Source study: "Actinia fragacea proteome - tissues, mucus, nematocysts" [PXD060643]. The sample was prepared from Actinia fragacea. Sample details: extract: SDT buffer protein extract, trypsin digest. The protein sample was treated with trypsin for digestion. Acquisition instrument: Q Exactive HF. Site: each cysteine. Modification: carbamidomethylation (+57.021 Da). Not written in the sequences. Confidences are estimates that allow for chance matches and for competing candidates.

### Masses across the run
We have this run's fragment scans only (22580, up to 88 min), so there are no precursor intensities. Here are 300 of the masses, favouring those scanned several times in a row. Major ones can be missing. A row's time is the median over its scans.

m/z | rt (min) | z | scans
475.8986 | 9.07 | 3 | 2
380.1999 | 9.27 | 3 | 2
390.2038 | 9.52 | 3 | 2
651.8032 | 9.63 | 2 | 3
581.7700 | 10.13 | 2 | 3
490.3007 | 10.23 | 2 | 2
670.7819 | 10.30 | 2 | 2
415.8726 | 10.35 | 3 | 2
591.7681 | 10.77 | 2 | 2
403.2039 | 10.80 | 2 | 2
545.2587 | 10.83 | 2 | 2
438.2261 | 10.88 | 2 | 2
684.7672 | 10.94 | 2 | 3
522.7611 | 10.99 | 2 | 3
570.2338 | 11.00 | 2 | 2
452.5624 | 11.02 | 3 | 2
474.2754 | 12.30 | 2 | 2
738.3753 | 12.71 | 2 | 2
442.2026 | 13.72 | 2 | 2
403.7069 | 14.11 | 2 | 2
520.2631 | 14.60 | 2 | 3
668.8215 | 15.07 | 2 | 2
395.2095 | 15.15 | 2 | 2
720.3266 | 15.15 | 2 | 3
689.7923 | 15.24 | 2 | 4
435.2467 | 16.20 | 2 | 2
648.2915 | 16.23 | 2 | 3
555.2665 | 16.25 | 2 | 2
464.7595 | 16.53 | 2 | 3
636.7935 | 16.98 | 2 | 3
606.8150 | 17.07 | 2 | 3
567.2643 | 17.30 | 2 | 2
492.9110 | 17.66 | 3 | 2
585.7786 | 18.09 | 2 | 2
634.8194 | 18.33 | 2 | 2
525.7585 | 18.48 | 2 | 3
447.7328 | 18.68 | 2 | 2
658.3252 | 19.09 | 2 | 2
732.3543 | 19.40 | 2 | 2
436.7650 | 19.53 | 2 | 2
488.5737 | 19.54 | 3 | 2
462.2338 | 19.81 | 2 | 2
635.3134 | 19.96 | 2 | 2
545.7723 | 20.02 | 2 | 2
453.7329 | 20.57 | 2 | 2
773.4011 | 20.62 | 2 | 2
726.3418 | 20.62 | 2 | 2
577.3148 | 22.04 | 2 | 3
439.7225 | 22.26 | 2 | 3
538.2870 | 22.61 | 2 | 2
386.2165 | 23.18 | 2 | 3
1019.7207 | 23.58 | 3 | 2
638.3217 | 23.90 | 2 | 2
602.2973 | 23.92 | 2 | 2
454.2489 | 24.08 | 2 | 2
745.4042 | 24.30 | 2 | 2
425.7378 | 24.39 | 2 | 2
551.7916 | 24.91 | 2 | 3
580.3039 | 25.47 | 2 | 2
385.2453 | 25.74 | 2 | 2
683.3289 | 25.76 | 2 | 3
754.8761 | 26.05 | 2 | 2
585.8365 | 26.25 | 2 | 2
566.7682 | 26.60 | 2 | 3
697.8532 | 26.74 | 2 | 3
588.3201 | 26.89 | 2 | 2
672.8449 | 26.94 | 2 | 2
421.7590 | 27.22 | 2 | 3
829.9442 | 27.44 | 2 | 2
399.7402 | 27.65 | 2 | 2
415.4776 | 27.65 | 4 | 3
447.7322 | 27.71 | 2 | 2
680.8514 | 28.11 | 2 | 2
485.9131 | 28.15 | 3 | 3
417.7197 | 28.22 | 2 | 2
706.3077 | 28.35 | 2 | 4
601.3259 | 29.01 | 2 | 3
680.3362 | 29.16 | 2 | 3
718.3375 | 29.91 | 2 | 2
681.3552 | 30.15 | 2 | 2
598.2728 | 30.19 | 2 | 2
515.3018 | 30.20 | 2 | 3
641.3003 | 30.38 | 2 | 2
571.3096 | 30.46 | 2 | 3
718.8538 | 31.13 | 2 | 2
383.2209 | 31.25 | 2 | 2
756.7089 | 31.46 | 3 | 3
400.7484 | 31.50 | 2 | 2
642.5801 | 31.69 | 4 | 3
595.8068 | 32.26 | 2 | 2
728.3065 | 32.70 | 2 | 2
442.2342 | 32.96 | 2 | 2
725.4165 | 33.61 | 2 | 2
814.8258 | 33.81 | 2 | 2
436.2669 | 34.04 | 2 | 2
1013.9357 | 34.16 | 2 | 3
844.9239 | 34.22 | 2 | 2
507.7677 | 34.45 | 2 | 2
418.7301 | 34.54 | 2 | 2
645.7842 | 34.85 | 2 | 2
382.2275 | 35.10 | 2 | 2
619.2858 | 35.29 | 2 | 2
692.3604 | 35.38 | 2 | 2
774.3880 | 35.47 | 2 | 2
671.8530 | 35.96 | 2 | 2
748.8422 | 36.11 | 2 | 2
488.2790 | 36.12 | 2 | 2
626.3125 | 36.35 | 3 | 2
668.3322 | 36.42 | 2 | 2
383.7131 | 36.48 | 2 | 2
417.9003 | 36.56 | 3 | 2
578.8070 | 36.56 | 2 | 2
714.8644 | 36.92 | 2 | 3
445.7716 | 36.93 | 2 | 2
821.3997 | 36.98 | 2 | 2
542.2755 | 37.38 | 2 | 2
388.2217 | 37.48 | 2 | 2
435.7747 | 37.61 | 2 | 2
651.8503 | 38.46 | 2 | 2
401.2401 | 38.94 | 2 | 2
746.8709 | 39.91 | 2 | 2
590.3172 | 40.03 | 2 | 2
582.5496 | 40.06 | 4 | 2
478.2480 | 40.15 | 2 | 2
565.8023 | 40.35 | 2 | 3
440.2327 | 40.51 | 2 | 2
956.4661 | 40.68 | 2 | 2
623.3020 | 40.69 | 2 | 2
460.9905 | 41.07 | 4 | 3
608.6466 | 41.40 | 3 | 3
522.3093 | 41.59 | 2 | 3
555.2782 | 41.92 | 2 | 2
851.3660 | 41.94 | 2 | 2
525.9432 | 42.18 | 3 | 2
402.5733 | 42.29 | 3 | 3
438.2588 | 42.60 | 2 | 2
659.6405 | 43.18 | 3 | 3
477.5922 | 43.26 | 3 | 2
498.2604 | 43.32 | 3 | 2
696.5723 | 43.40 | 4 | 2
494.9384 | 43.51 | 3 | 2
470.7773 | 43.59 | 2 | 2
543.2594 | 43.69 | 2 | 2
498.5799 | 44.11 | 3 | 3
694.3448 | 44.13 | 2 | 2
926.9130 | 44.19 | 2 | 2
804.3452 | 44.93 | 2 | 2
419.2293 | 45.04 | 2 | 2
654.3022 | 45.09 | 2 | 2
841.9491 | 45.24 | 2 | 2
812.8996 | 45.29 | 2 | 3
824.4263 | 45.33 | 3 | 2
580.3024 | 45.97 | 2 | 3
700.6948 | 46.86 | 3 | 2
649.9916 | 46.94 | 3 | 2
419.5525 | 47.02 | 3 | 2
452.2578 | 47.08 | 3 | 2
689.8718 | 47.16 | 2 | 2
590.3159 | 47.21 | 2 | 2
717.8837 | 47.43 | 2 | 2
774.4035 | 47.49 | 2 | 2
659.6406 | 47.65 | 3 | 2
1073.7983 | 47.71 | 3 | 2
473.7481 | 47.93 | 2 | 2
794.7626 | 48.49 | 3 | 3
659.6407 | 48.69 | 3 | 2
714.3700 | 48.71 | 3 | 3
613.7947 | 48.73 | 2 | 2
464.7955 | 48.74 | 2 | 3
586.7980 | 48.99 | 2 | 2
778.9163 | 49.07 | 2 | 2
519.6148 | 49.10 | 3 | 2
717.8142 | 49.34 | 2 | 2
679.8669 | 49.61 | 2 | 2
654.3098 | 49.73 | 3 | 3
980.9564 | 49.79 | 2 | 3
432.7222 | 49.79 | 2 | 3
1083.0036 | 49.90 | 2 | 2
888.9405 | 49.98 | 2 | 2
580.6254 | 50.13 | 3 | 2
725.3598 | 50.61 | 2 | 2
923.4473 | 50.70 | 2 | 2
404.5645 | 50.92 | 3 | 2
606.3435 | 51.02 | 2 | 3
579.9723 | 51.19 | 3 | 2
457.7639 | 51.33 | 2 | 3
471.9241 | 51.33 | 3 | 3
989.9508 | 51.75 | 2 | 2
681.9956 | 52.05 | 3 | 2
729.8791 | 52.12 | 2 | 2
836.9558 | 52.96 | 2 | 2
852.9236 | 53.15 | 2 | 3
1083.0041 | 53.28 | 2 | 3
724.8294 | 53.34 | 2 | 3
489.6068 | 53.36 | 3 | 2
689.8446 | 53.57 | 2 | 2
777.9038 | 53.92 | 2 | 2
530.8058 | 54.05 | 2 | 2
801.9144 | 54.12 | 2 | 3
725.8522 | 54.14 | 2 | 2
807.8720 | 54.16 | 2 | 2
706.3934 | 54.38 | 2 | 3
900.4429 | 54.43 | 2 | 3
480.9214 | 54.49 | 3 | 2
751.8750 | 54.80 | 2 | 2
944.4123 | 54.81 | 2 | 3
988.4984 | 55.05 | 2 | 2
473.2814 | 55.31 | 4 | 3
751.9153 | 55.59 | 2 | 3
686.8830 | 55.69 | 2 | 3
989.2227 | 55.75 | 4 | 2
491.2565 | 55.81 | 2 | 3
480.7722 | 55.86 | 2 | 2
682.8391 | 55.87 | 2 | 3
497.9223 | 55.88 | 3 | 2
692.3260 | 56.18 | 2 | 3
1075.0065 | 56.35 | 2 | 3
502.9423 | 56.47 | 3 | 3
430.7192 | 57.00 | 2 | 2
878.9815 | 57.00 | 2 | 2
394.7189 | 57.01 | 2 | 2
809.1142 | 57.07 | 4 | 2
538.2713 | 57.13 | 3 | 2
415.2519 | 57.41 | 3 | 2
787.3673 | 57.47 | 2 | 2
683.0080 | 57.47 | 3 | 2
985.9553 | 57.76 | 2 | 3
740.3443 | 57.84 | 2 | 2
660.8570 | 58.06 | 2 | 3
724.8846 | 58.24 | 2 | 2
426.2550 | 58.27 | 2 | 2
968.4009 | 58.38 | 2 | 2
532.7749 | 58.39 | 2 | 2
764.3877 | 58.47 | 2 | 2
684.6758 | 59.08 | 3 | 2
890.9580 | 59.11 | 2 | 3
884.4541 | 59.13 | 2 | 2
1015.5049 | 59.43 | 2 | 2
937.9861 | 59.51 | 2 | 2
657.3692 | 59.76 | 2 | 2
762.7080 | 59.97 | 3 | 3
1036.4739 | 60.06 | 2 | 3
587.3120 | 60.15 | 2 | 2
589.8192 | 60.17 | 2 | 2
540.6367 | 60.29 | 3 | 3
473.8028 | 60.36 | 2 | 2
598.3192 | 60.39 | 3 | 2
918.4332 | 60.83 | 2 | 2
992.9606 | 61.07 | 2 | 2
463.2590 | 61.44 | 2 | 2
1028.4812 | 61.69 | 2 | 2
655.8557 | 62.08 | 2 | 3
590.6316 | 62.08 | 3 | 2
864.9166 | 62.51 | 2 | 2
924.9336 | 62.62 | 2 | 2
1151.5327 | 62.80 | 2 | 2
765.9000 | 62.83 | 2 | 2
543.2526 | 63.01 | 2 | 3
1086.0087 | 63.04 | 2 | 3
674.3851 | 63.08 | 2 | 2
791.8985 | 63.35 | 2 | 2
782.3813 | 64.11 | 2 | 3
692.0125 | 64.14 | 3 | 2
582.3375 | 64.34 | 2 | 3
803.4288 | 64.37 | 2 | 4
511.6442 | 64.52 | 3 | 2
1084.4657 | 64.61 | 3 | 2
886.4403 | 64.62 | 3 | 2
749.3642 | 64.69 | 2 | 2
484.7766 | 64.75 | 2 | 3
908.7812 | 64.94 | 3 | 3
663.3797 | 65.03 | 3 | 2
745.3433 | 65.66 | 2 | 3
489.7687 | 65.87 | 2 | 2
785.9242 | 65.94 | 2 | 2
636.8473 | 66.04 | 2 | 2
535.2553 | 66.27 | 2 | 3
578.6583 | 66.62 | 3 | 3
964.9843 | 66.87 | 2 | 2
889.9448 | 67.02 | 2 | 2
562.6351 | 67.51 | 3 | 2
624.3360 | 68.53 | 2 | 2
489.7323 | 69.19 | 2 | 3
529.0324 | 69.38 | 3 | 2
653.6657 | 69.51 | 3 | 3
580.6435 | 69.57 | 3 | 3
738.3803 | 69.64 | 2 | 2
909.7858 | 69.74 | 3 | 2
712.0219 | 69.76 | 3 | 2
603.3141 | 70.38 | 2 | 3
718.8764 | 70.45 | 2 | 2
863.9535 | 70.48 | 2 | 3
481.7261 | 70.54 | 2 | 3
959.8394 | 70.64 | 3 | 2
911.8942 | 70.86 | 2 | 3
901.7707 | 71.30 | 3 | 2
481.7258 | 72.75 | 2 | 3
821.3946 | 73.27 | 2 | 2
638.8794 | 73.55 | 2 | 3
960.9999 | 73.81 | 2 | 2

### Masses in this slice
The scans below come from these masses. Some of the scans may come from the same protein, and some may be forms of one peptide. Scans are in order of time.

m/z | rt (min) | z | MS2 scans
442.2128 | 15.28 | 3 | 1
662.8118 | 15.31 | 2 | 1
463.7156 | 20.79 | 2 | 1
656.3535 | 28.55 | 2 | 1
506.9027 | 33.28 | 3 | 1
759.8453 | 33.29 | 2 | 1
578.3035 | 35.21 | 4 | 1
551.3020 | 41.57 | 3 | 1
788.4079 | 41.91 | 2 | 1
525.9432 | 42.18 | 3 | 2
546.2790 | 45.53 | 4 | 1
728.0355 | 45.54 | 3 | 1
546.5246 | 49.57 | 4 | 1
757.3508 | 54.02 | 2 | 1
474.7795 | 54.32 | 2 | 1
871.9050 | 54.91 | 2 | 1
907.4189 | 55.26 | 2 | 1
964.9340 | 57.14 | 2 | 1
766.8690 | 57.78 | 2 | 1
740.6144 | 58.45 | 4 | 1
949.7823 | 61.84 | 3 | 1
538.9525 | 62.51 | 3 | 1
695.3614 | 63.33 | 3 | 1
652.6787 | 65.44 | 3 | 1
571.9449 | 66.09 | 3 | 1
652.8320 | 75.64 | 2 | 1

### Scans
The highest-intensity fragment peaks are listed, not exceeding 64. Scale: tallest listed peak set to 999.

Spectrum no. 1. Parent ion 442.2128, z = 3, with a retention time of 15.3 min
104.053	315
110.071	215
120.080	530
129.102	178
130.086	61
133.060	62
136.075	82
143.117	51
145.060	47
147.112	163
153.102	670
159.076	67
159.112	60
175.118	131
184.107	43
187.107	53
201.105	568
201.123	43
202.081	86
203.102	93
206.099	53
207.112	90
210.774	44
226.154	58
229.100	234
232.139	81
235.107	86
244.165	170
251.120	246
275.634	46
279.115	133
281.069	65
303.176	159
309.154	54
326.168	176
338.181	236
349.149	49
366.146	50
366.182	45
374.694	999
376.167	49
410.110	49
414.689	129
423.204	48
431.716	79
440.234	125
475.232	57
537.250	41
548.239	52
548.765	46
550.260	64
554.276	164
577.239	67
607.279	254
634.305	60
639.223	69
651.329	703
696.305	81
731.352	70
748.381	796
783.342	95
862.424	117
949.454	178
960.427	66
Proposed peptides: {"PMFSNPPNHGAR": "high, 99%"}
Assigned peaks:
mz,ion
104.053,immonium M
110.071,immonium H
120.080,immonium F
175.118,y1
201.105,a2
202.081,internal SN
207.112,internal FS-CO
229.100,b2
235.107,internal FS
251.120,internal MF-CO
279.115,internal MF
303.176,y3
309.154,internal NPP
326.168,y6^2
349.149,internal FSN
366.146,internal MFS
366.182,y7-NH3^2
374.694,y7^2
376.167,b3
423.204,y4-NH3
431.716,y8^2
440.234,y4
475.232,y9^2
537.250,y5-NH3
548.765,y10^2
554.276,y5
577.239,b5
634.305,y6-NH3
651.329,y6
731.352,y7-NH3
748.381,y7
862.424,y8
949.454,y9

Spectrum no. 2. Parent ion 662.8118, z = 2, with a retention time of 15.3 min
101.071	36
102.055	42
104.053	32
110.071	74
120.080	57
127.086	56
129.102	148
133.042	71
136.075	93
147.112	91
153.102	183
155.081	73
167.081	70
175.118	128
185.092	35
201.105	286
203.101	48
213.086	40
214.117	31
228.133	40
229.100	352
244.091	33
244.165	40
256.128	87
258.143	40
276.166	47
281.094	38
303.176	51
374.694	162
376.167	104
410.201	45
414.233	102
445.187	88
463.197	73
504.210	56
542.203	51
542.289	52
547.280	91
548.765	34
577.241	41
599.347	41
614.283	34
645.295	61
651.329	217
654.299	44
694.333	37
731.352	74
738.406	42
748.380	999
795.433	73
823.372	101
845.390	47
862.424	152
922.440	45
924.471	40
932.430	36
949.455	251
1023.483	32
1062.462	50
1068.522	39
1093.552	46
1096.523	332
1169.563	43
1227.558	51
The same neutral mass as scan 1, in a different charge state and at about the same time. Recurring here: scan 1's y1, y3, y6, y7, y7^2, y8, y9 and y10^2.
Proposed peptides: {"PMFSNPPNHGAR": "high, 99%"}
Assigned peaks:
mz,ion
104.053,immonium M
110.071,immonium H
120.080,immonium F
175.118,y1
201.105,a2
229.100,b2
303.176,y3
374.694,y7^2
376.167,b3
445.187,b4-H2O
463.197,b4
548.765,y10^2
577.241,b5
614.283,y11^2
651.329,y6
654.299,precursor-NH3^2
731.352,y7-NH3
748.380,y7
845.390,y8-NH3
862.424,y8
932.430,y9-NH3
949.455,y9
1096.523,y10
1227.558,y11

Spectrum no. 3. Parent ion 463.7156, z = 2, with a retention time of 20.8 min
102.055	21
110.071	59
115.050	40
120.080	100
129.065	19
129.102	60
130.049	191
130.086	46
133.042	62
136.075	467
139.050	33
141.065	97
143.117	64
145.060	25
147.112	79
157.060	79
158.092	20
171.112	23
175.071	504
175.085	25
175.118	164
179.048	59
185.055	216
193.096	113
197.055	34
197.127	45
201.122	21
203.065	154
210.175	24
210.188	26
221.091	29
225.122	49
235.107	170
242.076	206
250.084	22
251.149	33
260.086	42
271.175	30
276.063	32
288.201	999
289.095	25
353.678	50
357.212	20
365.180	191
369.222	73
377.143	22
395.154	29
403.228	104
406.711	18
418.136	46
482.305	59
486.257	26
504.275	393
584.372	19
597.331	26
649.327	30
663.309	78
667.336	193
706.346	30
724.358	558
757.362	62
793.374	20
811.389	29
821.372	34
Proposed peptides: {"DSGYTDIR": "high, 99%"}
Assigned peaks:
mz,ion
136.075,immonium Y
145.060,internal SG
158.092,y1-NH3
175.071,a2
175.118,y1
185.055,b2-H2O
193.096,internal GY-CO
203.065,b2
221.091,internal GY
242.076,b3-H2O
260.086,b3
271.175,y2-NH3
288.201,y2
353.678,y6-H2O^2
403.228,y3
504.275,y4
649.327,y5-H2O
667.336,y5
706.346,y6-H2O
724.358,y6
793.374,y7-H2O
811.389,y7

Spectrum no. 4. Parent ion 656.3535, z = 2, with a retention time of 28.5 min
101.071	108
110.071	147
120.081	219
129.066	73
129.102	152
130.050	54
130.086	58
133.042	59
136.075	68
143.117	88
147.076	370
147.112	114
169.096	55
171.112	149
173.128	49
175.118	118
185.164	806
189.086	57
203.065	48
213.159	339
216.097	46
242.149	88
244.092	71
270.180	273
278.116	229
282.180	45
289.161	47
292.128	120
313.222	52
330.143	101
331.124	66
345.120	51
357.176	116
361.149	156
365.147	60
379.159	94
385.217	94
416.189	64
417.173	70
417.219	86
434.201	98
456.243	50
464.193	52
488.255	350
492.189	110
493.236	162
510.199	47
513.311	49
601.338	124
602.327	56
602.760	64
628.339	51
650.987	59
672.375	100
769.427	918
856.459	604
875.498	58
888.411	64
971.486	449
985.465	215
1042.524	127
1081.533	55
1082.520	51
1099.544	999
Proposed peptides: {"VLGADSPAIAQNR": "high, 99%"}
Assigned peaks:
mz,ion
101.071,immonium Q
129.066,internal GA
143.117,internal LG-CO
169.096,internal PA
171.112,internal LG
175.118,y1
185.164,a2
203.065,internal DS
213.159,b2
242.149,internal LGA
244.092,internal GAD
270.180,b3
282.180,internal PAI
289.161,y2
331.124,internal GADS
357.176,internal LGAD
385.217,y7^2
417.219,y3
456.243,b5
488.255,y4
601.338,y5
672.375,y6
769.427,y7
856.459,y8
971.486,y9
1042.524,y10
1081.533,y11-H2O
1082.520,y11-NH3
1099.544,y11

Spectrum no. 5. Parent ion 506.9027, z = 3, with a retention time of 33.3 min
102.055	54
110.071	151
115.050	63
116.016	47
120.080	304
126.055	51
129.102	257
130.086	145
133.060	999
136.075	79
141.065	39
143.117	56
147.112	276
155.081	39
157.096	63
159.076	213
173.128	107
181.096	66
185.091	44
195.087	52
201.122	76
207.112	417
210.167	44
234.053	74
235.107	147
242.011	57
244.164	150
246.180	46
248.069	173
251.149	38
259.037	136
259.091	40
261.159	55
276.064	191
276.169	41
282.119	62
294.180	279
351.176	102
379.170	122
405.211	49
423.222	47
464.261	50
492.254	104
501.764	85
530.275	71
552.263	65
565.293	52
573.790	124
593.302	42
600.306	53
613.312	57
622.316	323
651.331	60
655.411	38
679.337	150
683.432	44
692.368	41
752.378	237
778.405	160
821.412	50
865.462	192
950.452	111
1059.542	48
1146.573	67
Proposed peptides: {"DCPSGHLTVEEFK": "high, 99%"}
Assigned peaks:
mz,ion
102.055,immonium E
110.071,immonium H
120.080,immonium F
129.102,y1-H2O
130.086,y1-NH3
147.112,y1
248.069,a2
276.064,b2
276.169,y2-H2O
282.119,internal SGH
294.180,y2
379.170,internal PSGH
405.211,y3-H2O
423.222,y3
492.254,internal PSGHL
501.764,y8^2
530.275,y9^2
552.263,y4
573.790,y10^2
593.302,internal PSGHLT
613.312,y11-H2O^2
622.316,y11^2
651.331,y5
752.378,y6
865.462,y7
1059.542,y9
1146.573,y10

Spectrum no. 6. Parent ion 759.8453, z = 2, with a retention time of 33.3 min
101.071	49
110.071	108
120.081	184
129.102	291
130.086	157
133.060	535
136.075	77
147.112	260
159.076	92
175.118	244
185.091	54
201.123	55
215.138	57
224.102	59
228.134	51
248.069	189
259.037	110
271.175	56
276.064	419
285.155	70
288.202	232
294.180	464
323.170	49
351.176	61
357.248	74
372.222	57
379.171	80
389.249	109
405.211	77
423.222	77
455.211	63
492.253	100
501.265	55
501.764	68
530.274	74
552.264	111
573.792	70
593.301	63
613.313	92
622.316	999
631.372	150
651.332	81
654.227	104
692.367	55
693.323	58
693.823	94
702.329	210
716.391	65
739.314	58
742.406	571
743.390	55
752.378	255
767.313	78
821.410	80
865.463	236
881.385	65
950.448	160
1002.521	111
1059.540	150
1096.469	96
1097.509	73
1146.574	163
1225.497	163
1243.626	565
Same neutral mass as scan 5, at another charge and at about the same time. Recurring here: that scan's y6, y7, y8^2, y9, y9^2, y10, y10^2 and y11^2.
Proposed peptides: {"DCPSGHLTVEEFK": "high, 99%"}
Assigned peaks:
mz,ion
110.071,immonium H
120.081,immonium F
129.102,y1-H2O
130.086,y1-NH3
147.112,y1
185.091,internal PS
201.123,internal TV
215.138,internal LT
248.069,a2
276.064,b2
294.180,y2
379.171,internal PSGH
405.211,y3-H2O
423.222,y3
492.253,internal PSGHL
501.764,y8^2
530.274,y9^2
552.264,y4
573.792,y10^2
593.301,internal PSGHLT
613.313,y11-H2O^2
622.316,y11^2
651.332,y5
654.227,b6
693.323,y12-H2O^2
693.823,y12-NH3^2
702.329,y12^2
739.314,a7
752.378,y6
767.313,b7
865.463,y7
1002.521,y8
1059.540,y9
1096.469,b10
1146.574,y10
1243.626,y11

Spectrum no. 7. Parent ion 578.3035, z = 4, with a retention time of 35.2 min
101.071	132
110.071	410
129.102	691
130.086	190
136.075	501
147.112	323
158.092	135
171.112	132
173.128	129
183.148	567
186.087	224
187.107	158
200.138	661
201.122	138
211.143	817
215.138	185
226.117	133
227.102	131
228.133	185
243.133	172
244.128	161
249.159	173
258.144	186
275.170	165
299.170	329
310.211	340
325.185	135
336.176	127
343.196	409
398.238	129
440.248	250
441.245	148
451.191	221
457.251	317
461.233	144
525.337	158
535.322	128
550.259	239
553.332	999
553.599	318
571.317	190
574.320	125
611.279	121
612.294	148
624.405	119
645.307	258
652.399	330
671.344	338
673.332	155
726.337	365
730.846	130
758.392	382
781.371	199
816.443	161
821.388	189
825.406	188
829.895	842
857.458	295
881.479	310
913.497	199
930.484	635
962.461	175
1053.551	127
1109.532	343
Proposed peptides: {"KDVPLVPTDHVFHVNSSYQK": "high, 99%"}
Assigned peaks:
mz,ion
101.071,immonium Q
110.071,immonium H
129.102,y1-H2O
130.086,y1-NH3
136.075,immonium Y
147.112,y1
183.148,internal PL-CO
211.143,internal PL
226.117,b2-H2O
227.102,b2-NH3
244.128,b2
258.144,y2-NH3
275.170,y2
310.211,internal VPL
325.185,b3-H2O
343.196,b3
440.248,b4
451.191,internal PTDH
525.337,a5
535.322,b5-H2O
550.259,internal PTDHV
553.332,b5
553.599,y14^3
612.294,y5
624.405,a6
652.399,b6
673.332,y11^2
726.337,y6
730.846,y12^2
781.371,y13^2
821.388,y14-NH3^2
825.406,y7
829.895,y14^2
962.461,y8
1109.532,y9

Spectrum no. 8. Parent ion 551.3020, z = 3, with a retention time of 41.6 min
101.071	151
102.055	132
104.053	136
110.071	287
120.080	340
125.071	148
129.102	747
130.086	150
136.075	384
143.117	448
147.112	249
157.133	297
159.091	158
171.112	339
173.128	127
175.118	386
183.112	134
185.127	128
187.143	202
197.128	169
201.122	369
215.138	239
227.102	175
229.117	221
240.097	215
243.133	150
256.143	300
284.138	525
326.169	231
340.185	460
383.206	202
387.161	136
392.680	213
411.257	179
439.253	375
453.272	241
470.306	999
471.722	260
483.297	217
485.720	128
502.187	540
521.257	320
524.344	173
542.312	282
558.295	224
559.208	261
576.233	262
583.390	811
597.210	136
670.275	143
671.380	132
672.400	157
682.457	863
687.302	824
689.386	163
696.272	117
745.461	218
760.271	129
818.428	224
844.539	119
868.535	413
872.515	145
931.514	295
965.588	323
Proposed peptides: {"RDDDGKPWVLPVVR": "high, 99%"}
Assigned peaks:
mz,ion
159.091,immonium W
175.118,y1
383.206,internal PWV
387.161,b3
392.680,b7^2
470.306,y4
483.297,y8^2
485.720,b8^2
502.187,b4
559.208,b5
583.390,y5
670.275,b6-NH3
682.457,y6
687.302,b6
868.535,y7
965.588,y8

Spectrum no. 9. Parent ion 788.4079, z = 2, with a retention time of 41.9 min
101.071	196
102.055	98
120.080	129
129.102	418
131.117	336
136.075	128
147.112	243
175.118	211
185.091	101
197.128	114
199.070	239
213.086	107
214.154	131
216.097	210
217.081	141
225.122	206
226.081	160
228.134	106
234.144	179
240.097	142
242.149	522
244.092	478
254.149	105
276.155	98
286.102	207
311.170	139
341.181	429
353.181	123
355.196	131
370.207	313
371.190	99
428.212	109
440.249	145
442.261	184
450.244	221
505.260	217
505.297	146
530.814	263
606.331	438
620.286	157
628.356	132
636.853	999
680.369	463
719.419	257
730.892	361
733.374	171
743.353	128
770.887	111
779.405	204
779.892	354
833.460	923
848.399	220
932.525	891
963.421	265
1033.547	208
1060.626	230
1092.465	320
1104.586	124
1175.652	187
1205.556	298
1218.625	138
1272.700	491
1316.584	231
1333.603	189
Proposed peptides: {"DTSPDKVNLGVGAFR": "high, 99%"}
Assigned peaks:
mz,ion
120.080,immonium F
175.118,y1
185.091,internal SP
199.070,b2-H2O
213.086,internal PD
217.081,b2
228.134,internal NL
286.102,b3-H2O
341.181,internal PDK
428.212,internal SPDK
440.249,internal PDKV
450.244,y4
530.814,y10^2
606.331,y6
636.853,y12^2
680.369,y13^2
719.419,y7
730.892,y14^2
743.353,b7
779.405,precursor-H2O^2
779.892,precursor-NH3^2
833.460,y8
932.525,y9
1060.626,y10
1175.652,y11
1272.700,y12

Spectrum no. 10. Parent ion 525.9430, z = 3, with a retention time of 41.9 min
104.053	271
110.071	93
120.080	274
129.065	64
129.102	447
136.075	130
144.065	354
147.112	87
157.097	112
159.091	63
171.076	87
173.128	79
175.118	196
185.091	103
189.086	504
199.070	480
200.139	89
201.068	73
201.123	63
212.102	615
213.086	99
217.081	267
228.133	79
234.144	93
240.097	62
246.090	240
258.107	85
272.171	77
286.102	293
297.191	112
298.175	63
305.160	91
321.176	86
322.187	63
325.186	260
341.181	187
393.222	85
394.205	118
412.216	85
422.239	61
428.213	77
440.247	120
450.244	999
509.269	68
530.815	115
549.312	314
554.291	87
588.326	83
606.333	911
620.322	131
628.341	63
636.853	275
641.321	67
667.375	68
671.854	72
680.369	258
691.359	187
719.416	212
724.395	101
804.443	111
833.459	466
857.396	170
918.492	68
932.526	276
The same neutral mass as scan 9, at another charge and at about the same time. The peaks in common include scan 9's y4, y6, y7, y8, y9, y10^2, y12^2 and y13^2.
Proposed peptides: {"DTSPDKVNLGVGAFR": "high, 99%"}
Assigned peaks:
mz,ion
120.080,immonium F
129.065,internal GA
129.102,internal GV-CO
157.097,internal GV
175.118,y1
185.091,internal SP
189.086,a2
199.070,b2-H2O
200.139,internal NL-CO
213.086,internal PD
217.081,b2
228.133,internal NL
286.102,b3-H2O
305.160,y2-NH3
322.187,y2
341.181,internal PDK
393.222,y3
428.213,internal SPDK
440.247,internal PDKV
450.244,y4
530.815,y10^2
549.312,y5
554.291,internal PDKVN
588.326,y11^2
606.333,y6
628.341,y12-NH3^2
636.853,y12^2
667.375,internal PDKVNL
671.854,y13-NH3^2
680.369,y13^2
719.416,y7
833.459,y8
857.396,b8
932.526,y9

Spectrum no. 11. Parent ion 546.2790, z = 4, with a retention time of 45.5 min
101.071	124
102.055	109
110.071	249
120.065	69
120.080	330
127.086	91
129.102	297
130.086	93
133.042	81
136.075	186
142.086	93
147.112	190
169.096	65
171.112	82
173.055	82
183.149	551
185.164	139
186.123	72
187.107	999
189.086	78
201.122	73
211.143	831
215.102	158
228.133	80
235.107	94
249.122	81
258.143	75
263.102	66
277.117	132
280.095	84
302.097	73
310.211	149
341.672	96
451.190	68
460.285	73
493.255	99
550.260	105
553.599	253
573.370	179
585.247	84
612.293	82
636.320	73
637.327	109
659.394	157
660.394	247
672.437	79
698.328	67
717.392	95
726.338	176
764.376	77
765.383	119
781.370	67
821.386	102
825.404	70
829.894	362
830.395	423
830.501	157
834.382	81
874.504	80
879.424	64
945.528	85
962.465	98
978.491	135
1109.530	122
Compared with scan 7, this peptide measures about 128.10 Da lighter. Recurring here: that scan's y5, y6, y7, y8, y9, y13^2, y14^2 and y14^3. Shifted by that mass: that scan's b3 to 215.102 (b2 here).
Proposed peptides: {"DVPLVPTDHVFHVNSSYQK": "high, 99%"}
Assigned peaks:
mz,ion
101.071,immonium Q
110.071,immonium H
120.080,immonium F
129.102,y1-H2O
130.086,y1-NH3
136.075,immonium Y
147.112,y1
187.107,a2
215.102,b2
258.143,y2-NH3
310.211,internal VPL
451.190,internal PTDH
550.260,internal PTDHV
553.599,y14^3
612.293,y5
726.338,y6
781.370,y13^2
821.386,y14-NH3^2
825.404,y7
829.894,y14^2
830.395,y14^2 M+1
879.424,y15^2
962.465,y8
1109.530,y9

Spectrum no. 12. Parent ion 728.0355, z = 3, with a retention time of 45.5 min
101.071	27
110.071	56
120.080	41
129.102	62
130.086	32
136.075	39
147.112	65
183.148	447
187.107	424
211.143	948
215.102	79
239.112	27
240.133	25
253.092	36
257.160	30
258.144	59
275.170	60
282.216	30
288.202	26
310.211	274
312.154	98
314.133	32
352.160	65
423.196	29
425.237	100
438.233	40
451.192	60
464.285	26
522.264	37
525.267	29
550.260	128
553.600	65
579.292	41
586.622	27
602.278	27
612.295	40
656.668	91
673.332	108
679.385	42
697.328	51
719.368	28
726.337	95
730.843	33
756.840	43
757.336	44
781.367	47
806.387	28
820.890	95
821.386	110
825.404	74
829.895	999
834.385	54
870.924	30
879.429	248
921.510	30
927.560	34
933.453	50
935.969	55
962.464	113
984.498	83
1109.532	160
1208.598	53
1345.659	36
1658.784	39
Same neutral mass as scan 11, in a different charge state and at about the same time. Recurring here: that scan's y5, y6, y7, y8, y9, y13^2, y14^2 and y15^2.
Proposed peptides: {"DVPLVPTDHVFHVNSSYQK": "high, 99%"}
Assigned peaks:
mz,ion
101.071,immonium Q
110.071,immonium H
120.080,immonium F
129.102,y1-H2O
130.086,y1-NH3
136.075,immonium Y
147.112,y1
183.148,internal PL-CO
187.107,a2
211.143,internal PL
215.102,b2
253.092,internal DH
257.160,y2-H2O
258.144,y2-NH3
275.170,y2
310.211,internal VPL
312.154,b3
314.133,internal PTD
352.160,internal DHV
425.237,b4
438.233,y3
451.192,internal PTDH
525.267,y4
550.260,internal PTDHV
612.295,y5
656.668,y17^3
673.332,y11^2
697.328,internal PTDHVF
726.337,y6
730.843,y12^2
781.367,y13^2
820.890,y14-H2O^2
821.386,y14-NH3^2
825.404,y7
829.895,y14^2
879.429,y15^2
935.969,y16^2
962.464,y8
984.498,y17^2
1109.532,y9
1208.598,y10
1345.659,y11
1658.784,y14

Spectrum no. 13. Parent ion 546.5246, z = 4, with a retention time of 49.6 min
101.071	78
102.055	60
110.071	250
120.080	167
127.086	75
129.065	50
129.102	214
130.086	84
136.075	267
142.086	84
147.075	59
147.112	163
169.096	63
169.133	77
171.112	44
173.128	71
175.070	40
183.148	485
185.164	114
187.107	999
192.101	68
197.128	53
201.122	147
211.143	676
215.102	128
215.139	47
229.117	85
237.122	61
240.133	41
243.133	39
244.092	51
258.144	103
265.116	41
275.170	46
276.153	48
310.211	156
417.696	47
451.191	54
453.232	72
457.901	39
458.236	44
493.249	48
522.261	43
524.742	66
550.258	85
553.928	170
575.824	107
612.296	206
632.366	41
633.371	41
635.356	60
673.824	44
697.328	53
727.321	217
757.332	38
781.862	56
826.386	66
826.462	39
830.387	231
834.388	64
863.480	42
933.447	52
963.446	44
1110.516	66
Against scan 11, this peptide measures about 0.98 Da heavier. The peaks in common include scan 11's b2, y1 and y5. Shifted by that mass, divided by the ion's charge: that scan's y6 to 727.321, y7 to 826.386, y8 to 963.446, y9 to 1110.516, y13^2 to 781.862.
Proposed peptides: {"DVPLVPTDHVFHVN[Deamidated]SSYQK": "high, 98%"}
Assigned peaks:
mz,ion
101.071,immonium Q
110.071,immonium H
120.080,immonium F
129.102,y1-H2O
130.086,y1-NH3
136.075,immonium Y
147.075,internal SS-CO
147.112,y1
169.133,internal VP-CO
175.070,internal SS
183.148,internal PL-CO
187.107,a2
197.128,internal VP
211.143,internal PL
215.102,b2
258.144,y2-NH3
275.170,y2
310.211,internal VPL
451.191,internal PTDH
453.232,b12^3
550.258,internal PTDHV
553.928,y14^3
612.296,y5
673.824,y11^2
697.328,internal PTDHVF
727.321,y6
781.862,y13^2
826.386,y7
830.387,y14^2
963.446,y8
1110.516,y9

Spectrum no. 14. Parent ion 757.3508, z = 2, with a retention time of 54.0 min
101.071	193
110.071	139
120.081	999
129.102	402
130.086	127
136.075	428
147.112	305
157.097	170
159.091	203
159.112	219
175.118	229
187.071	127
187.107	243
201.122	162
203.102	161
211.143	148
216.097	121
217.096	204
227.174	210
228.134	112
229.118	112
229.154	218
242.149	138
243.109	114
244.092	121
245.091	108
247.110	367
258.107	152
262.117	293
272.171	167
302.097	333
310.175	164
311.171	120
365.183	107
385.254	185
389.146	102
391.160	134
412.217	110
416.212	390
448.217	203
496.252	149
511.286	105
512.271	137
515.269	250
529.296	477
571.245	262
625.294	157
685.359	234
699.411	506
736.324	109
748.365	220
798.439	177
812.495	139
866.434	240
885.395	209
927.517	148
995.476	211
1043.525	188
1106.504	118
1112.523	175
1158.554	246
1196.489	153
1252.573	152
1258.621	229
Proposed peptides: {"FNEQELQEWYK": "high, 99%"}
Assigned peaks:
mz,ion
101.071,immonium Q
120.081,immonium F
129.102,y1-H2O
130.086,y1-NH3
136.075,immonium Y
147.112,y1
159.091,immonium W
245.091,b2-NH3
262.117,b2
310.175,y2
391.160,b3
496.252,y3
625.294,y4
736.324,y5-NH3
866.434,y6
995.476,y7
1106.504,y8-NH3
1252.573,y9

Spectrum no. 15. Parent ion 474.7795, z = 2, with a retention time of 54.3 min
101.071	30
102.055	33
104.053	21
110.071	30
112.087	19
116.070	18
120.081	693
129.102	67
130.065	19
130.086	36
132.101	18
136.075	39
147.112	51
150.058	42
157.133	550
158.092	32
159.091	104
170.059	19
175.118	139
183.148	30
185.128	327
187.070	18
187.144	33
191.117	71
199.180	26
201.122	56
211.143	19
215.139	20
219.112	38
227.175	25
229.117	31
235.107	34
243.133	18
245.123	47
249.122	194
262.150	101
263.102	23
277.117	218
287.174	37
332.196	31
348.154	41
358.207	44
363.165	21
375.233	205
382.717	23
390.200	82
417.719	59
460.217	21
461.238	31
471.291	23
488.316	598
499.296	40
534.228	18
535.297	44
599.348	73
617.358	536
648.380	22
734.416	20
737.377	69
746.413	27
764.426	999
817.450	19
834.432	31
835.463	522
Proposed peptides: {"LAFELLSR": "high, 99%"}
Assigned peaks:
mz,ion
102.055,immonium E
112.087,immonium R-NH3
120.081,immonium F
157.133,a2
158.092,y1-NH3
175.118,y1
185.128,b2
191.117,internal AF-CO
199.180,internal LL-CO
201.122,internal LS
215.139,internal EL-CO
219.112,internal AF
227.175,internal LL
243.133,internal EL
245.123,y2-NH3
249.122,internal FE-CO
262.150,y2
277.117,internal FE
332.196,b3
348.154,internal AFE
358.207,y3-NH3
375.233,y3
382.717,y6^2
390.200,internal FEL
461.238,b4
471.291,y4-NH3
488.316,y4
599.348,y5-H2O
617.358,y5
746.413,y6-H2O
764.426,y6
817.450,y7-H2O
835.463,y7

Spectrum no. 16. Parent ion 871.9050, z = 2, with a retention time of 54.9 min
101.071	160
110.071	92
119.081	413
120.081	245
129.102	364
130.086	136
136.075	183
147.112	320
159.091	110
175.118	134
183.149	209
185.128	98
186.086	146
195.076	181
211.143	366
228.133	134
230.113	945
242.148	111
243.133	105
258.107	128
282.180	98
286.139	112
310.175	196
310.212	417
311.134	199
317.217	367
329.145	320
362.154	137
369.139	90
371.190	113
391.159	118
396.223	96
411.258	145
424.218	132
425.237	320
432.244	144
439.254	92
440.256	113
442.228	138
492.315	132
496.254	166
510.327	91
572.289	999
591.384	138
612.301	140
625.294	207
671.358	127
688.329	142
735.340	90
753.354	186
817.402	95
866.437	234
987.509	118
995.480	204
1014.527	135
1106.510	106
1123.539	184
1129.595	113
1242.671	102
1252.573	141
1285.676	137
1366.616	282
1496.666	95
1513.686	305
Compared with scan 14, this peptide measures about 229.11 Da heavier. The peaks in common include scan 14's y1, y2, y3, y4, y6, y7 and y9.
Proposed peptides: {"TQFNEQELQEWYK": "high, 99%"}
Assigned peaks:
mz,ion
101.071,immonium Q
120.081,immonium F
129.102,y1-H2O
130.086,y1-NH3
136.075,immonium Y
147.112,y1
159.091,immonium W
230.113,b2
310.175,y2
371.190,internal QEL
391.159,internal FNE
496.254,y3
625.294,y4
735.340,y5-H2O
753.354,y5
866.437,y6
995.480,y7
1106.510,y8-NH3
1123.539,y8
1252.573,y9
1366.616,y10
1496.666,y11-NH3
1513.686,y11

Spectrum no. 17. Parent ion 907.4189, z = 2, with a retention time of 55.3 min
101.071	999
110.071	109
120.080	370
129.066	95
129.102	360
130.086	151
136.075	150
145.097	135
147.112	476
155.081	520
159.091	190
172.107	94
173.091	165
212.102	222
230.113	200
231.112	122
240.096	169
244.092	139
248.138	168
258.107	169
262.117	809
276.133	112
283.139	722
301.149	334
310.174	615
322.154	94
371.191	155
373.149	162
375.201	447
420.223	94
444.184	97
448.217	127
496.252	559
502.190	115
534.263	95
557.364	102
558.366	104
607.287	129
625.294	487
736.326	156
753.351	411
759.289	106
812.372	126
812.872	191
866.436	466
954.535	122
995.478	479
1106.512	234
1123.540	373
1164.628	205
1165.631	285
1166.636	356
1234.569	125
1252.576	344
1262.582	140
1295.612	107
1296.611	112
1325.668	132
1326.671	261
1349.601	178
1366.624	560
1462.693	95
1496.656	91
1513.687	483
Compared with scan 16, this peptide measures about 71.03 Da heavier. Shared peaks include that scan's y4, y5, y6, y7, y8, y9, y10 and y11. Moved by the same mass: that scan's b2 to 301.149 (b3 here).
Proposed peptides: {"ATQFNEQELQEWYK": "high, 99%"}
Assigned peaks:
mz,ion
101.071,immonium Q
120.080,immonium F
129.102,y1-H2O
130.086,y1-NH3
136.075,immonium Y
145.097,a2
147.112,y1
155.081,b2-H2O
159.091,immonium W
173.091,b2
212.102,internal TQ-H2O
230.113,internal TQ
240.096,internal EQ-H2O
244.092,internal NE
248.138,internal QF-CO
258.107,internal EQ
262.117,internal FN
276.133,internal QF
283.139,b3-H2O
301.149,b3
310.174,y2
371.191,internal QEL
420.223,a4
444.184,internal QEW
448.217,b4
496.252,y3
607.287,y4-H2O
625.294,y4
736.326,y5-NH3
753.351,y5
812.372,y12-H2O^2
812.872,y12-H2O^2 M+1
866.436,y6
995.478,y7
1106.512,y8-NH3
1123.540,y8
1234.569,y9-H2O
1252.576,y9
1349.601,y10-NH3
1366.624,y10
1496.656,y11-NH3
1513.687,y11

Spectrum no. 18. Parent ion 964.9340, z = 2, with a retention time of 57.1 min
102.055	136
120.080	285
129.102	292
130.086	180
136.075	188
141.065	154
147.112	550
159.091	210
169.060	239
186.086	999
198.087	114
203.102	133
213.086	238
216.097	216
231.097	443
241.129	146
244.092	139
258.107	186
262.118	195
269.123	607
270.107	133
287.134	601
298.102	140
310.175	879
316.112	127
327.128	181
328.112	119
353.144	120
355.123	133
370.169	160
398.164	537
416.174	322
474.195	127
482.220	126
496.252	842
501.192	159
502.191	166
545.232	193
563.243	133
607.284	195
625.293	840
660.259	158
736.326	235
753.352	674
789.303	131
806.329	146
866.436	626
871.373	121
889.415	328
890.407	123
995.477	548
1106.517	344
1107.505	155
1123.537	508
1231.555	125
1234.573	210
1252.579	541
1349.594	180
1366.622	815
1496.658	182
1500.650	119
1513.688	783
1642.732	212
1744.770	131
Against scan 14, this peptide measures about 415.17 Da heavier. The peaks in common include that scan's y1, y2, y3, y4, y6, y7 and y9. Moved by the same mass: that scan's b3 to 806.329 (b7 here).
Proposed peptides: {"ANTEFNEQELQEWYK": "high, 99%"}
Assigned peaks:
mz,ion
102.055,immonium E
120.080,immonium F
129.102,y1-H2O
130.086,y1-NH3
136.075,immonium Y
147.112,y1
159.091,immonium W
169.060,b2-NH3
186.086,b2
198.087,internal NT-H2O
203.102,internal TE-CO
213.086,internal TE-H2O
216.097,internal NT
231.097,internal TE
244.092,internal NE
258.107,internal EQ
262.118,internal FN
269.123,b3-H2O
270.107,b3-NH3
287.134,b3
310.175,y2
398.164,b4-H2O
416.174,b4
496.252,y3
501.192,internal NEQE
545.232,b5-H2O
563.243,b5
607.284,y4-H2O
625.293,y4
660.259,b6-NH3
736.326,y5-NH3
753.352,y5
789.303,b7-NH3
806.329,b7
866.436,y6
995.477,y7
1106.517,y8-NH3
1123.537,y8
1234.573,y9-H2O
1252.579,y9
1349.594,y10-NH3
1366.622,y10
1496.658,y11-NH3
1513.688,y11
1642.732,y12

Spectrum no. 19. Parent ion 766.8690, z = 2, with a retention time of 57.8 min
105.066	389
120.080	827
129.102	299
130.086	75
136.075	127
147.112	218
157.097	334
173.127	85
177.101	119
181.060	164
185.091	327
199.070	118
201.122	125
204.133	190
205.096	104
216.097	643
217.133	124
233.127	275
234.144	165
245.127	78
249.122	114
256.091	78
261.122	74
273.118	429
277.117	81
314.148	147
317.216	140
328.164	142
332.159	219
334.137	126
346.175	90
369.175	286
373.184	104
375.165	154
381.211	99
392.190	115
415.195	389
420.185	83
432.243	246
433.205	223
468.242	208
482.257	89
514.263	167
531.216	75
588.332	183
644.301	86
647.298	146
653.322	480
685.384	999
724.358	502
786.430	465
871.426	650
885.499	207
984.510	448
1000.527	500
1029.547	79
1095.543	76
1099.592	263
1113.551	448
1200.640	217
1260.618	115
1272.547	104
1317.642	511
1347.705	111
Proposed peptides: {"SQGFELFAGQSFSK": "high, 99%"}
Assigned peaks:
mz,ion
120.080,immonium F
129.102,y1-H2O
130.086,y1-NH3
147.112,y1
177.101,internal GF-CO
199.070,b2-NH3
205.096,internal GF
216.097,b2
234.144,y2
249.122,internal FE-CO
256.091,b3-NH3
273.118,b3
277.117,internal FE
334.137,internal GFE
381.211,y3
392.190,a4
420.185,b4
468.242,y4
531.216,b5-H2O
644.301,b6-H2O
653.322,y6
724.358,y7
871.426,y8
984.510,y9
1095.543,y10-H2O
1113.551,y10
1260.618,y11
1317.642,y12

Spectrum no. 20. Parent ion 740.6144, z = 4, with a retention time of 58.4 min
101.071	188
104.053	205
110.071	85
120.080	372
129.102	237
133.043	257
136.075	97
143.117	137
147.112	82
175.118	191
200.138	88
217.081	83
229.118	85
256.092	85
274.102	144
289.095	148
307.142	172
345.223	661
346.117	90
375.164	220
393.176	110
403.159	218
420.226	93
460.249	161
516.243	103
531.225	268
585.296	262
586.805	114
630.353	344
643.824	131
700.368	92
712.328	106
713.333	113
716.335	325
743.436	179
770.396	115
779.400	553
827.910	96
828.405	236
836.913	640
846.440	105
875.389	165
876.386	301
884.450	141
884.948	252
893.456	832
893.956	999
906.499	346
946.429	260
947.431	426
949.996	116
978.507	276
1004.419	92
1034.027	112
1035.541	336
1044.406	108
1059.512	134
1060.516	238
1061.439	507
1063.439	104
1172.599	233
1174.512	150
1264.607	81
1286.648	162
Proposed peptides: {"KAEQQMCQGILDGTLNHEYLGIDGLR": "high, 99%"}
Assigned peaks:
mz,ion
101.071,immonium Q
104.053,immonium M
110.071,immonium H
133.043,immonium C(cam)
136.075,immonium Y
175.118,y1
200.138,b2
229.118,internal LD
289.095,internal CQ
345.223,y3
346.117,internal CQG
460.249,y4
531.225,b9^2
585.296,b5
586.805,y10^2
630.353,y6
643.824,y11^2
700.368,y12^2
716.335,b6
743.436,y7
770.396,y14-H2O^2
779.400,y14^2
827.910,y15-H2O^2
836.913,y15^2
884.450,y16-H2O^2
884.948,y16-NH3^2
893.456,y16^2
893.956,y16^2 M+1
906.499,y8
949.996,y17^2
978.507,y18^2
1004.419,b8
1034.027,y19-NH3^2
1035.541,y9
1061.439,b9
1172.599,y10
1286.648,y11
Looks chimeric with: ESGFLAYYEICK/2 at m/z 740.34, with y1 147.112, b2 217.081, b3 274.102, y2 307.142, y3 420.226, y5 712.328, y6 875.389, y7 946.429, y8 1059.512

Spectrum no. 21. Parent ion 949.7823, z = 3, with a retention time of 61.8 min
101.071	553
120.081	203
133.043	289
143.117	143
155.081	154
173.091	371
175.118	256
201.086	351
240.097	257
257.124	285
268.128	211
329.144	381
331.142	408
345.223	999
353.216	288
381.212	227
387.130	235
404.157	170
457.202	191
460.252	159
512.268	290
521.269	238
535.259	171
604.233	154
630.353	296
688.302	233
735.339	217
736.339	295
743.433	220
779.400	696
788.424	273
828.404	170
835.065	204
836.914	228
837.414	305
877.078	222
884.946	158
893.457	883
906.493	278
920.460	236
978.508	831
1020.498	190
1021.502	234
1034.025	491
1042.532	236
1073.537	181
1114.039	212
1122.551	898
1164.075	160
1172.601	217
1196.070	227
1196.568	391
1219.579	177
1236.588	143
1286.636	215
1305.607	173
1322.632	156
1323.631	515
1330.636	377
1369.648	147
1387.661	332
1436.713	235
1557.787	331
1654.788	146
Against scan 20, the neutral mass is about 112.10 Da lighter. The peaks in common include that scan's y7, y8, y10, y11, y14^2, y15^2, y16^2 and y18^2. Moved by the same mass: that scan's b6 to 604.233 (b5 here).
Proposed peptides: {"AEQQM[Oxidation]CQGILDGTLNHEYLGIDGLR": "high, 99%"}
Assigned peaks:
mz,ion
101.071,immonium Q
133.043,immonium C(cam)
173.091,a2
175.118,y1
201.086,b2
257.124,internal QQ
329.144,b3
345.223,y3
404.157,internal QQM[Oxidation]
457.202,b4
460.252,y4
604.233,b5
630.353,y6
743.433,y7
779.400,y14^2
828.404,y15-NH3^2
836.914,y15^2
837.414,y15^2 M+1
884.946,y16-NH3^2
893.457,y16^2
906.493,y8
978.508,y18^2
1034.025,y19-NH3^2
1042.532,y19^2
1114.039,y20-NH3^2
1122.551,y20^2
1164.075,y21-CH4SO^2
1172.601,y10
1196.070,y21^2
1196.568,y21^2 M+1
1286.636,y11
1557.787,y14

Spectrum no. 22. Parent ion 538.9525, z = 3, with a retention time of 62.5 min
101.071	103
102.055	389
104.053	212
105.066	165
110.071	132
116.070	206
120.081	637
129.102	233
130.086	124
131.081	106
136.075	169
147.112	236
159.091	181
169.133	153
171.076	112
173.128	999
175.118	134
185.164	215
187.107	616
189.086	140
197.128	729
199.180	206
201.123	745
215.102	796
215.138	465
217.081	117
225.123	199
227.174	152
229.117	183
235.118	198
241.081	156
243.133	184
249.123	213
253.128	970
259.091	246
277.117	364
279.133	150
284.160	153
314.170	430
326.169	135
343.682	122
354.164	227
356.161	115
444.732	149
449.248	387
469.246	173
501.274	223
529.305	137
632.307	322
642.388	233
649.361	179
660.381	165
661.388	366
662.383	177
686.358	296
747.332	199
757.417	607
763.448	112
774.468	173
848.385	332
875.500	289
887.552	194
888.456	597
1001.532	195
Proposed peptides: {"ELEELLMDIERPK": "high, 99%"}
Assigned peaks:
mz,ion
102.055,a1
104.053,immonium M
129.102,y1-H2O
130.086,y1-NH3
147.112,y1
215.138,a2
225.123,b2-H2O
243.133,b2
354.164,b3-H2O
444.732,y7^2
501.274,y8^2
529.305,y4
642.388,y5
757.417,y6
888.456,y7
1001.532,y8

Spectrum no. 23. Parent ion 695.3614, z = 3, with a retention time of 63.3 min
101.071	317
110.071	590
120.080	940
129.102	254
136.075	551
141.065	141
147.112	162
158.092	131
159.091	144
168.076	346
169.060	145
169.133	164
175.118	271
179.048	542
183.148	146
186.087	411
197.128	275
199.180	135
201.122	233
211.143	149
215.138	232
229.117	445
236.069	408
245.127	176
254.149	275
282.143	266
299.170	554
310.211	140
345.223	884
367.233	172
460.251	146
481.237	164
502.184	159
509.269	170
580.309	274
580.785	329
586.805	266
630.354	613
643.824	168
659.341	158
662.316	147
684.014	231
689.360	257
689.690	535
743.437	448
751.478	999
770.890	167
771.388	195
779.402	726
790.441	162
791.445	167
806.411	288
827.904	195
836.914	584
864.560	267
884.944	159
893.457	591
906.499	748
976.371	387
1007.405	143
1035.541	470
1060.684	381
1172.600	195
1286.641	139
Compared with scan 20, the neutral mass is about 875.37 Da lighter. The peaks in common include scan 20's y9, y10, y10^2, y11, y11^2, y14^2, y15^2 and y16^2.
Proposed peptides: {"QGILDGTLNHEYLGIDGLR": "high, 99%"}
Assigned peaks:
mz,ion
101.071,a1
110.071,immonium H
136.075,immonium Y
158.092,a2
168.076,b2-H2O
169.060,b2-NH3
175.118,y1
186.087,b2
197.128,internal TL-H2O
201.122,internal LD-CO
215.138,internal TL
229.117,internal LD
282.143,b3-NH3
299.170,b3
345.223,y3
460.251,y4
509.269,b5-H2O
580.785,b11-H2O^2
586.805,y10^2
630.354,y6
643.824,y11^2
662.316,b12-H2O^2
689.360,precursor-H2O^3
689.690,precursor-NH3^3
743.437,y7
770.890,y14-NH3^2
771.388,y14-NH3^2 M+1
779.402,y14^2
827.904,y15-H2O^2
836.914,y15^2
884.944,y16-NH3^2
893.457,y16^2
906.499,y8
1035.541,y9
1172.600,y10
1286.641,y11

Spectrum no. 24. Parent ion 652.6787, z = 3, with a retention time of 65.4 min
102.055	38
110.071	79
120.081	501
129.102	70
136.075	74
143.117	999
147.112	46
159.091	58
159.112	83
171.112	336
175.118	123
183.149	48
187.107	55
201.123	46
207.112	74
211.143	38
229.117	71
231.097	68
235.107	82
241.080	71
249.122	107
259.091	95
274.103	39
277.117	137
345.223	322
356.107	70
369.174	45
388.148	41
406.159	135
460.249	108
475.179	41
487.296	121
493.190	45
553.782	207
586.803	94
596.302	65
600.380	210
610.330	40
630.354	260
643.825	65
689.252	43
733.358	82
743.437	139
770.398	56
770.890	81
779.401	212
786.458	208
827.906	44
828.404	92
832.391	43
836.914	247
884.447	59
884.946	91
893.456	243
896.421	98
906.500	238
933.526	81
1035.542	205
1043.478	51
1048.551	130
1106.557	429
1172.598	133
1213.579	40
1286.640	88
Compared with scan 23, the neutral mass is about 128.05 Da lighter. Recurring here: that scan's y9, y10, y10^2, y11, y11^2, y14^2, y15^2 and y16^2.
Proposed peptides: {"GILDGTLNHEYLGIDGLR": "high, 99%"}
Assigned peaks:
mz,ion
102.055,immonium E
110.071,immonium H
136.075,immonium Y
143.117,a2
171.112,b2
175.118,y1
201.123,internal LD-CO
229.117,internal LD
274.103,internal DGT
345.223,y3
460.249,y4
586.803,y10^2
630.354,y6
643.825,y11^2
743.437,y7
770.398,y14-H2O^2
770.890,y14-NH3^2
779.401,y14^2
827.906,y15-H2O^2
828.404,y15-NH3^2
836.914,y15^2
884.447,y16-H2O^2
884.946,y16-NH3^2
893.456,y16^2
906.500,y8
1035.542,y9
1172.598,y10
1213.579,b11
1286.640,y11

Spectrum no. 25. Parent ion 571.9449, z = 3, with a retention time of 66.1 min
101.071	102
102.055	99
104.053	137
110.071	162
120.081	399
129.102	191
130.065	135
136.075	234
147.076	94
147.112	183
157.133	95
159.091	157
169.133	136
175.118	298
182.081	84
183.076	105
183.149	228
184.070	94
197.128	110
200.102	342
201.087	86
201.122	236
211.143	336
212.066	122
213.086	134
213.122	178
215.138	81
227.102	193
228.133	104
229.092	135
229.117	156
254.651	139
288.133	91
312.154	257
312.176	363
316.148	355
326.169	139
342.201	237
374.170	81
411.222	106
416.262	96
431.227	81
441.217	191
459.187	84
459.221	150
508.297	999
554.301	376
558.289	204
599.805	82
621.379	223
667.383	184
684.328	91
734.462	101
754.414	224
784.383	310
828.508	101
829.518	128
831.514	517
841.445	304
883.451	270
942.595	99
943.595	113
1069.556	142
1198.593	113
Proposed peptides: {"NNTWEDLSSLLEHR": "high, 99%"}
Assigned peaks:
mz,ion
102.055,immonium E
110.071,immonium H
159.091,immonium W
175.118,y1
212.066,b2-NH3
229.092,b2
312.176,y2
316.148,internal DLS
441.217,y3
554.301,y4
599.805,y10^2
667.383,y5
684.328,y11-NH3^2
754.414,y6
841.445,y7
1069.556,y9
1198.593,y10

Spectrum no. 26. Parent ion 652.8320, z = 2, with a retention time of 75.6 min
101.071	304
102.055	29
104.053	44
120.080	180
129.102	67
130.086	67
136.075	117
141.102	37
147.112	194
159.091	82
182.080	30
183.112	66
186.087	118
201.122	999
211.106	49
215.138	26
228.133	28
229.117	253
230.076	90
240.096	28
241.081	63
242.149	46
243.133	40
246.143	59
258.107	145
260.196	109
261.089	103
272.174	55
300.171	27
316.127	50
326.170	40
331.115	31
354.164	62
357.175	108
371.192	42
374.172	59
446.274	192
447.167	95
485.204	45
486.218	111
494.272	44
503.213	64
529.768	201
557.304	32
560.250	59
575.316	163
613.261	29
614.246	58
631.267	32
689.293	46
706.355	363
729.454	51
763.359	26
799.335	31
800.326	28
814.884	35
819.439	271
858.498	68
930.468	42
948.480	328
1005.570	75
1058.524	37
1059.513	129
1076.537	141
Proposed peptides: {"DLQEIMEWIK": "high, 99%"}
Assigned peaks:
mz,ion
101.071,immonium Q
102.055,immonium E
104.053,immonium M
129.102,y1-H2O
130.086,y1-NH3
147.112,y1
159.091,immonium W
201.122,a2
211.106,b2-H2O
215.138,internal EI-CO
229.117,b2
240.096,internal QE-H2O
242.149,internal LQ
243.133,internal EI
258.107,internal QE
260.196,y2
261.089,internal ME
272.174,internal WI-CO
300.171,internal WI
316.127,internal EW
357.175,b3
371.192,internal LQE
374.172,internal EIM
446.274,y3
447.167,internal MEW
486.218,b4
503.213,internal EIME
529.768,y8-H2O^2
557.304,y4-H2O
560.250,internal IMEW
575.316,y4
706.355,y5
819.439,y6
930.468,y7-H2O
948.480,y7
1058.524,y8-H2O
1059.513,y8-NH3
1076.537,y8

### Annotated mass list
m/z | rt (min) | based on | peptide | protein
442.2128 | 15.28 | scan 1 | PMFSNPPNHGAR | Aspartate aminotransferase (A0A6P8HQA5)
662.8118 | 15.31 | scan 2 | PMFSNPPNHGAR | Aspartate aminotransferase (A0A6P8HQA5)
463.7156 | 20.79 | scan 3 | DSGYTDIR | Aspartate aminotransferase (A0A6P8HQA5)
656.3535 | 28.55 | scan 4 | VLGADSPAIAQNR | Aspartate aminotransferase (A0A6P8HQA5)
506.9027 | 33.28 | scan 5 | DCPSGHLTVEEFK | a variant or close relative of Neurocalcin homolog isoform X1 (A0A6P8IWQ5)
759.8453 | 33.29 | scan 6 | DCPSGHLTVEEFK | a variant or close relative of Neurocalcin homolog isoform X1 (A0A6P8IWQ5)
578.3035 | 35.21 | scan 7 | KDVPLVPTDHVFHVNSSYQK | Aspartate aminotransferase (A0A6P8HQA5)
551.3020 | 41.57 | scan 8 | RDDDGKPWVLPVVR | Aspartate aminotransferase (A0A6P8HQA5)
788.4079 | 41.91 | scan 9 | DTSPDKVNLGVGAFR | Aspartate aminotransferase (A0A6P8HQA5)
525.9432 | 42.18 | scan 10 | DTSPDKVNLGVGAFR | Aspartate aminotransferase (A0A6P8HQA5)
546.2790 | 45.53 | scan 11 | DVPLVPTDHVFHVNSSYQK | Aspartate aminotransferase (A0A6P8HQA5)
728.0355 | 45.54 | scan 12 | DVPLVPTDHVFHVNSSYQK | Aspartate aminotransferase (A0A6P8HQA5)
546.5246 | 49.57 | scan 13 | DVPLVPTDHVFHVN[Deamidated]SSYQK | Aspartate aminotransferase (A0A6P8HQA5)
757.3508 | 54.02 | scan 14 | FNEQELQEWYK | Neurocalcin homolog isoform X1 (A0A6P8IWQ5)
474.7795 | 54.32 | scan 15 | LAFELLSR | Aspartate aminotransferase (A0A6P8HQA5)
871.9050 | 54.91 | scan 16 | TQFNEQELQEWYK | Neurocalcin homolog isoform X1 (A0A6P8IWQ5)
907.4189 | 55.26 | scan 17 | ATQFNEQELQEWYK | Neurocalcin homolog isoform X1 (A0A6P8IWQ5)
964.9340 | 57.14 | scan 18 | ANTEFNEQELQEWYK | a variant or close relative of Neurocalcin homolog isoform X1 (A0A6P8IWQ5)
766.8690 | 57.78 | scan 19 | SQGFELFAGQSFSK | Aspartate aminotransferase (A0A6P8HQA5)
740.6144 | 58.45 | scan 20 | KAEQQMCQGILDGTLNHEYLGIDGLR | Aspartate aminotransferase (A0A6P8HQA5)
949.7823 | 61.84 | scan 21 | AEQQM[Oxidation]CQGILDGTLNHEYLGIDGLR | Aspartate aminotransferase (A0A6P8HQA5)
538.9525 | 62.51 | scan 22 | ELEELLMDIERPK | Dystrophin-like (A0A6P8HTY3)
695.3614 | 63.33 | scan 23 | QGILDGTLNHEYLGIDGLR | Aspartate aminotransferase (A0A6P8HQA5)
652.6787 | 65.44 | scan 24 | GILDGTLNHEYLGIDGLR | Aspartate aminotransferase (A0A6P8HQA5)
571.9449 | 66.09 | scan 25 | NNTWEDLSSLLEHR | Dystrophin-like (A0A6P8HTY3)
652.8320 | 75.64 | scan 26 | DLQEIMEWIK | Dystrophin-like (A0A6P8HTY3)

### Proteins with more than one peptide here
- Scans 1, 2, 3, 4, 7, 8, 9, 10, 11, 12, 13, 15, 19, 20, 21, 23 and 24: 13 peptides of Aspartate aminotransferase (LOC116291719, A0A6P8HQA5, Actinia tenebrosa). These scans cover residues 9-82, 92-104, 119-126, 150-157, 246-259 and 294-305 of its 413 residues.
- Scans 5, 6, 14, 16, 17 and 18: 5 peptides of Neurocalcin homolog isoform X1 (LOC116305731, A0A6P8IWQ5, Actinia tenebrosa) or of its close relatives.
- Scans 22, 25 and 26: 3 peptides of Dystrophin-like (LOC116295253, A0A6P8HTY3, Actinia tenebrosa). These scans cover residues 1671-1684, 1865-1877 and 3011-3020 of its 3862 residues.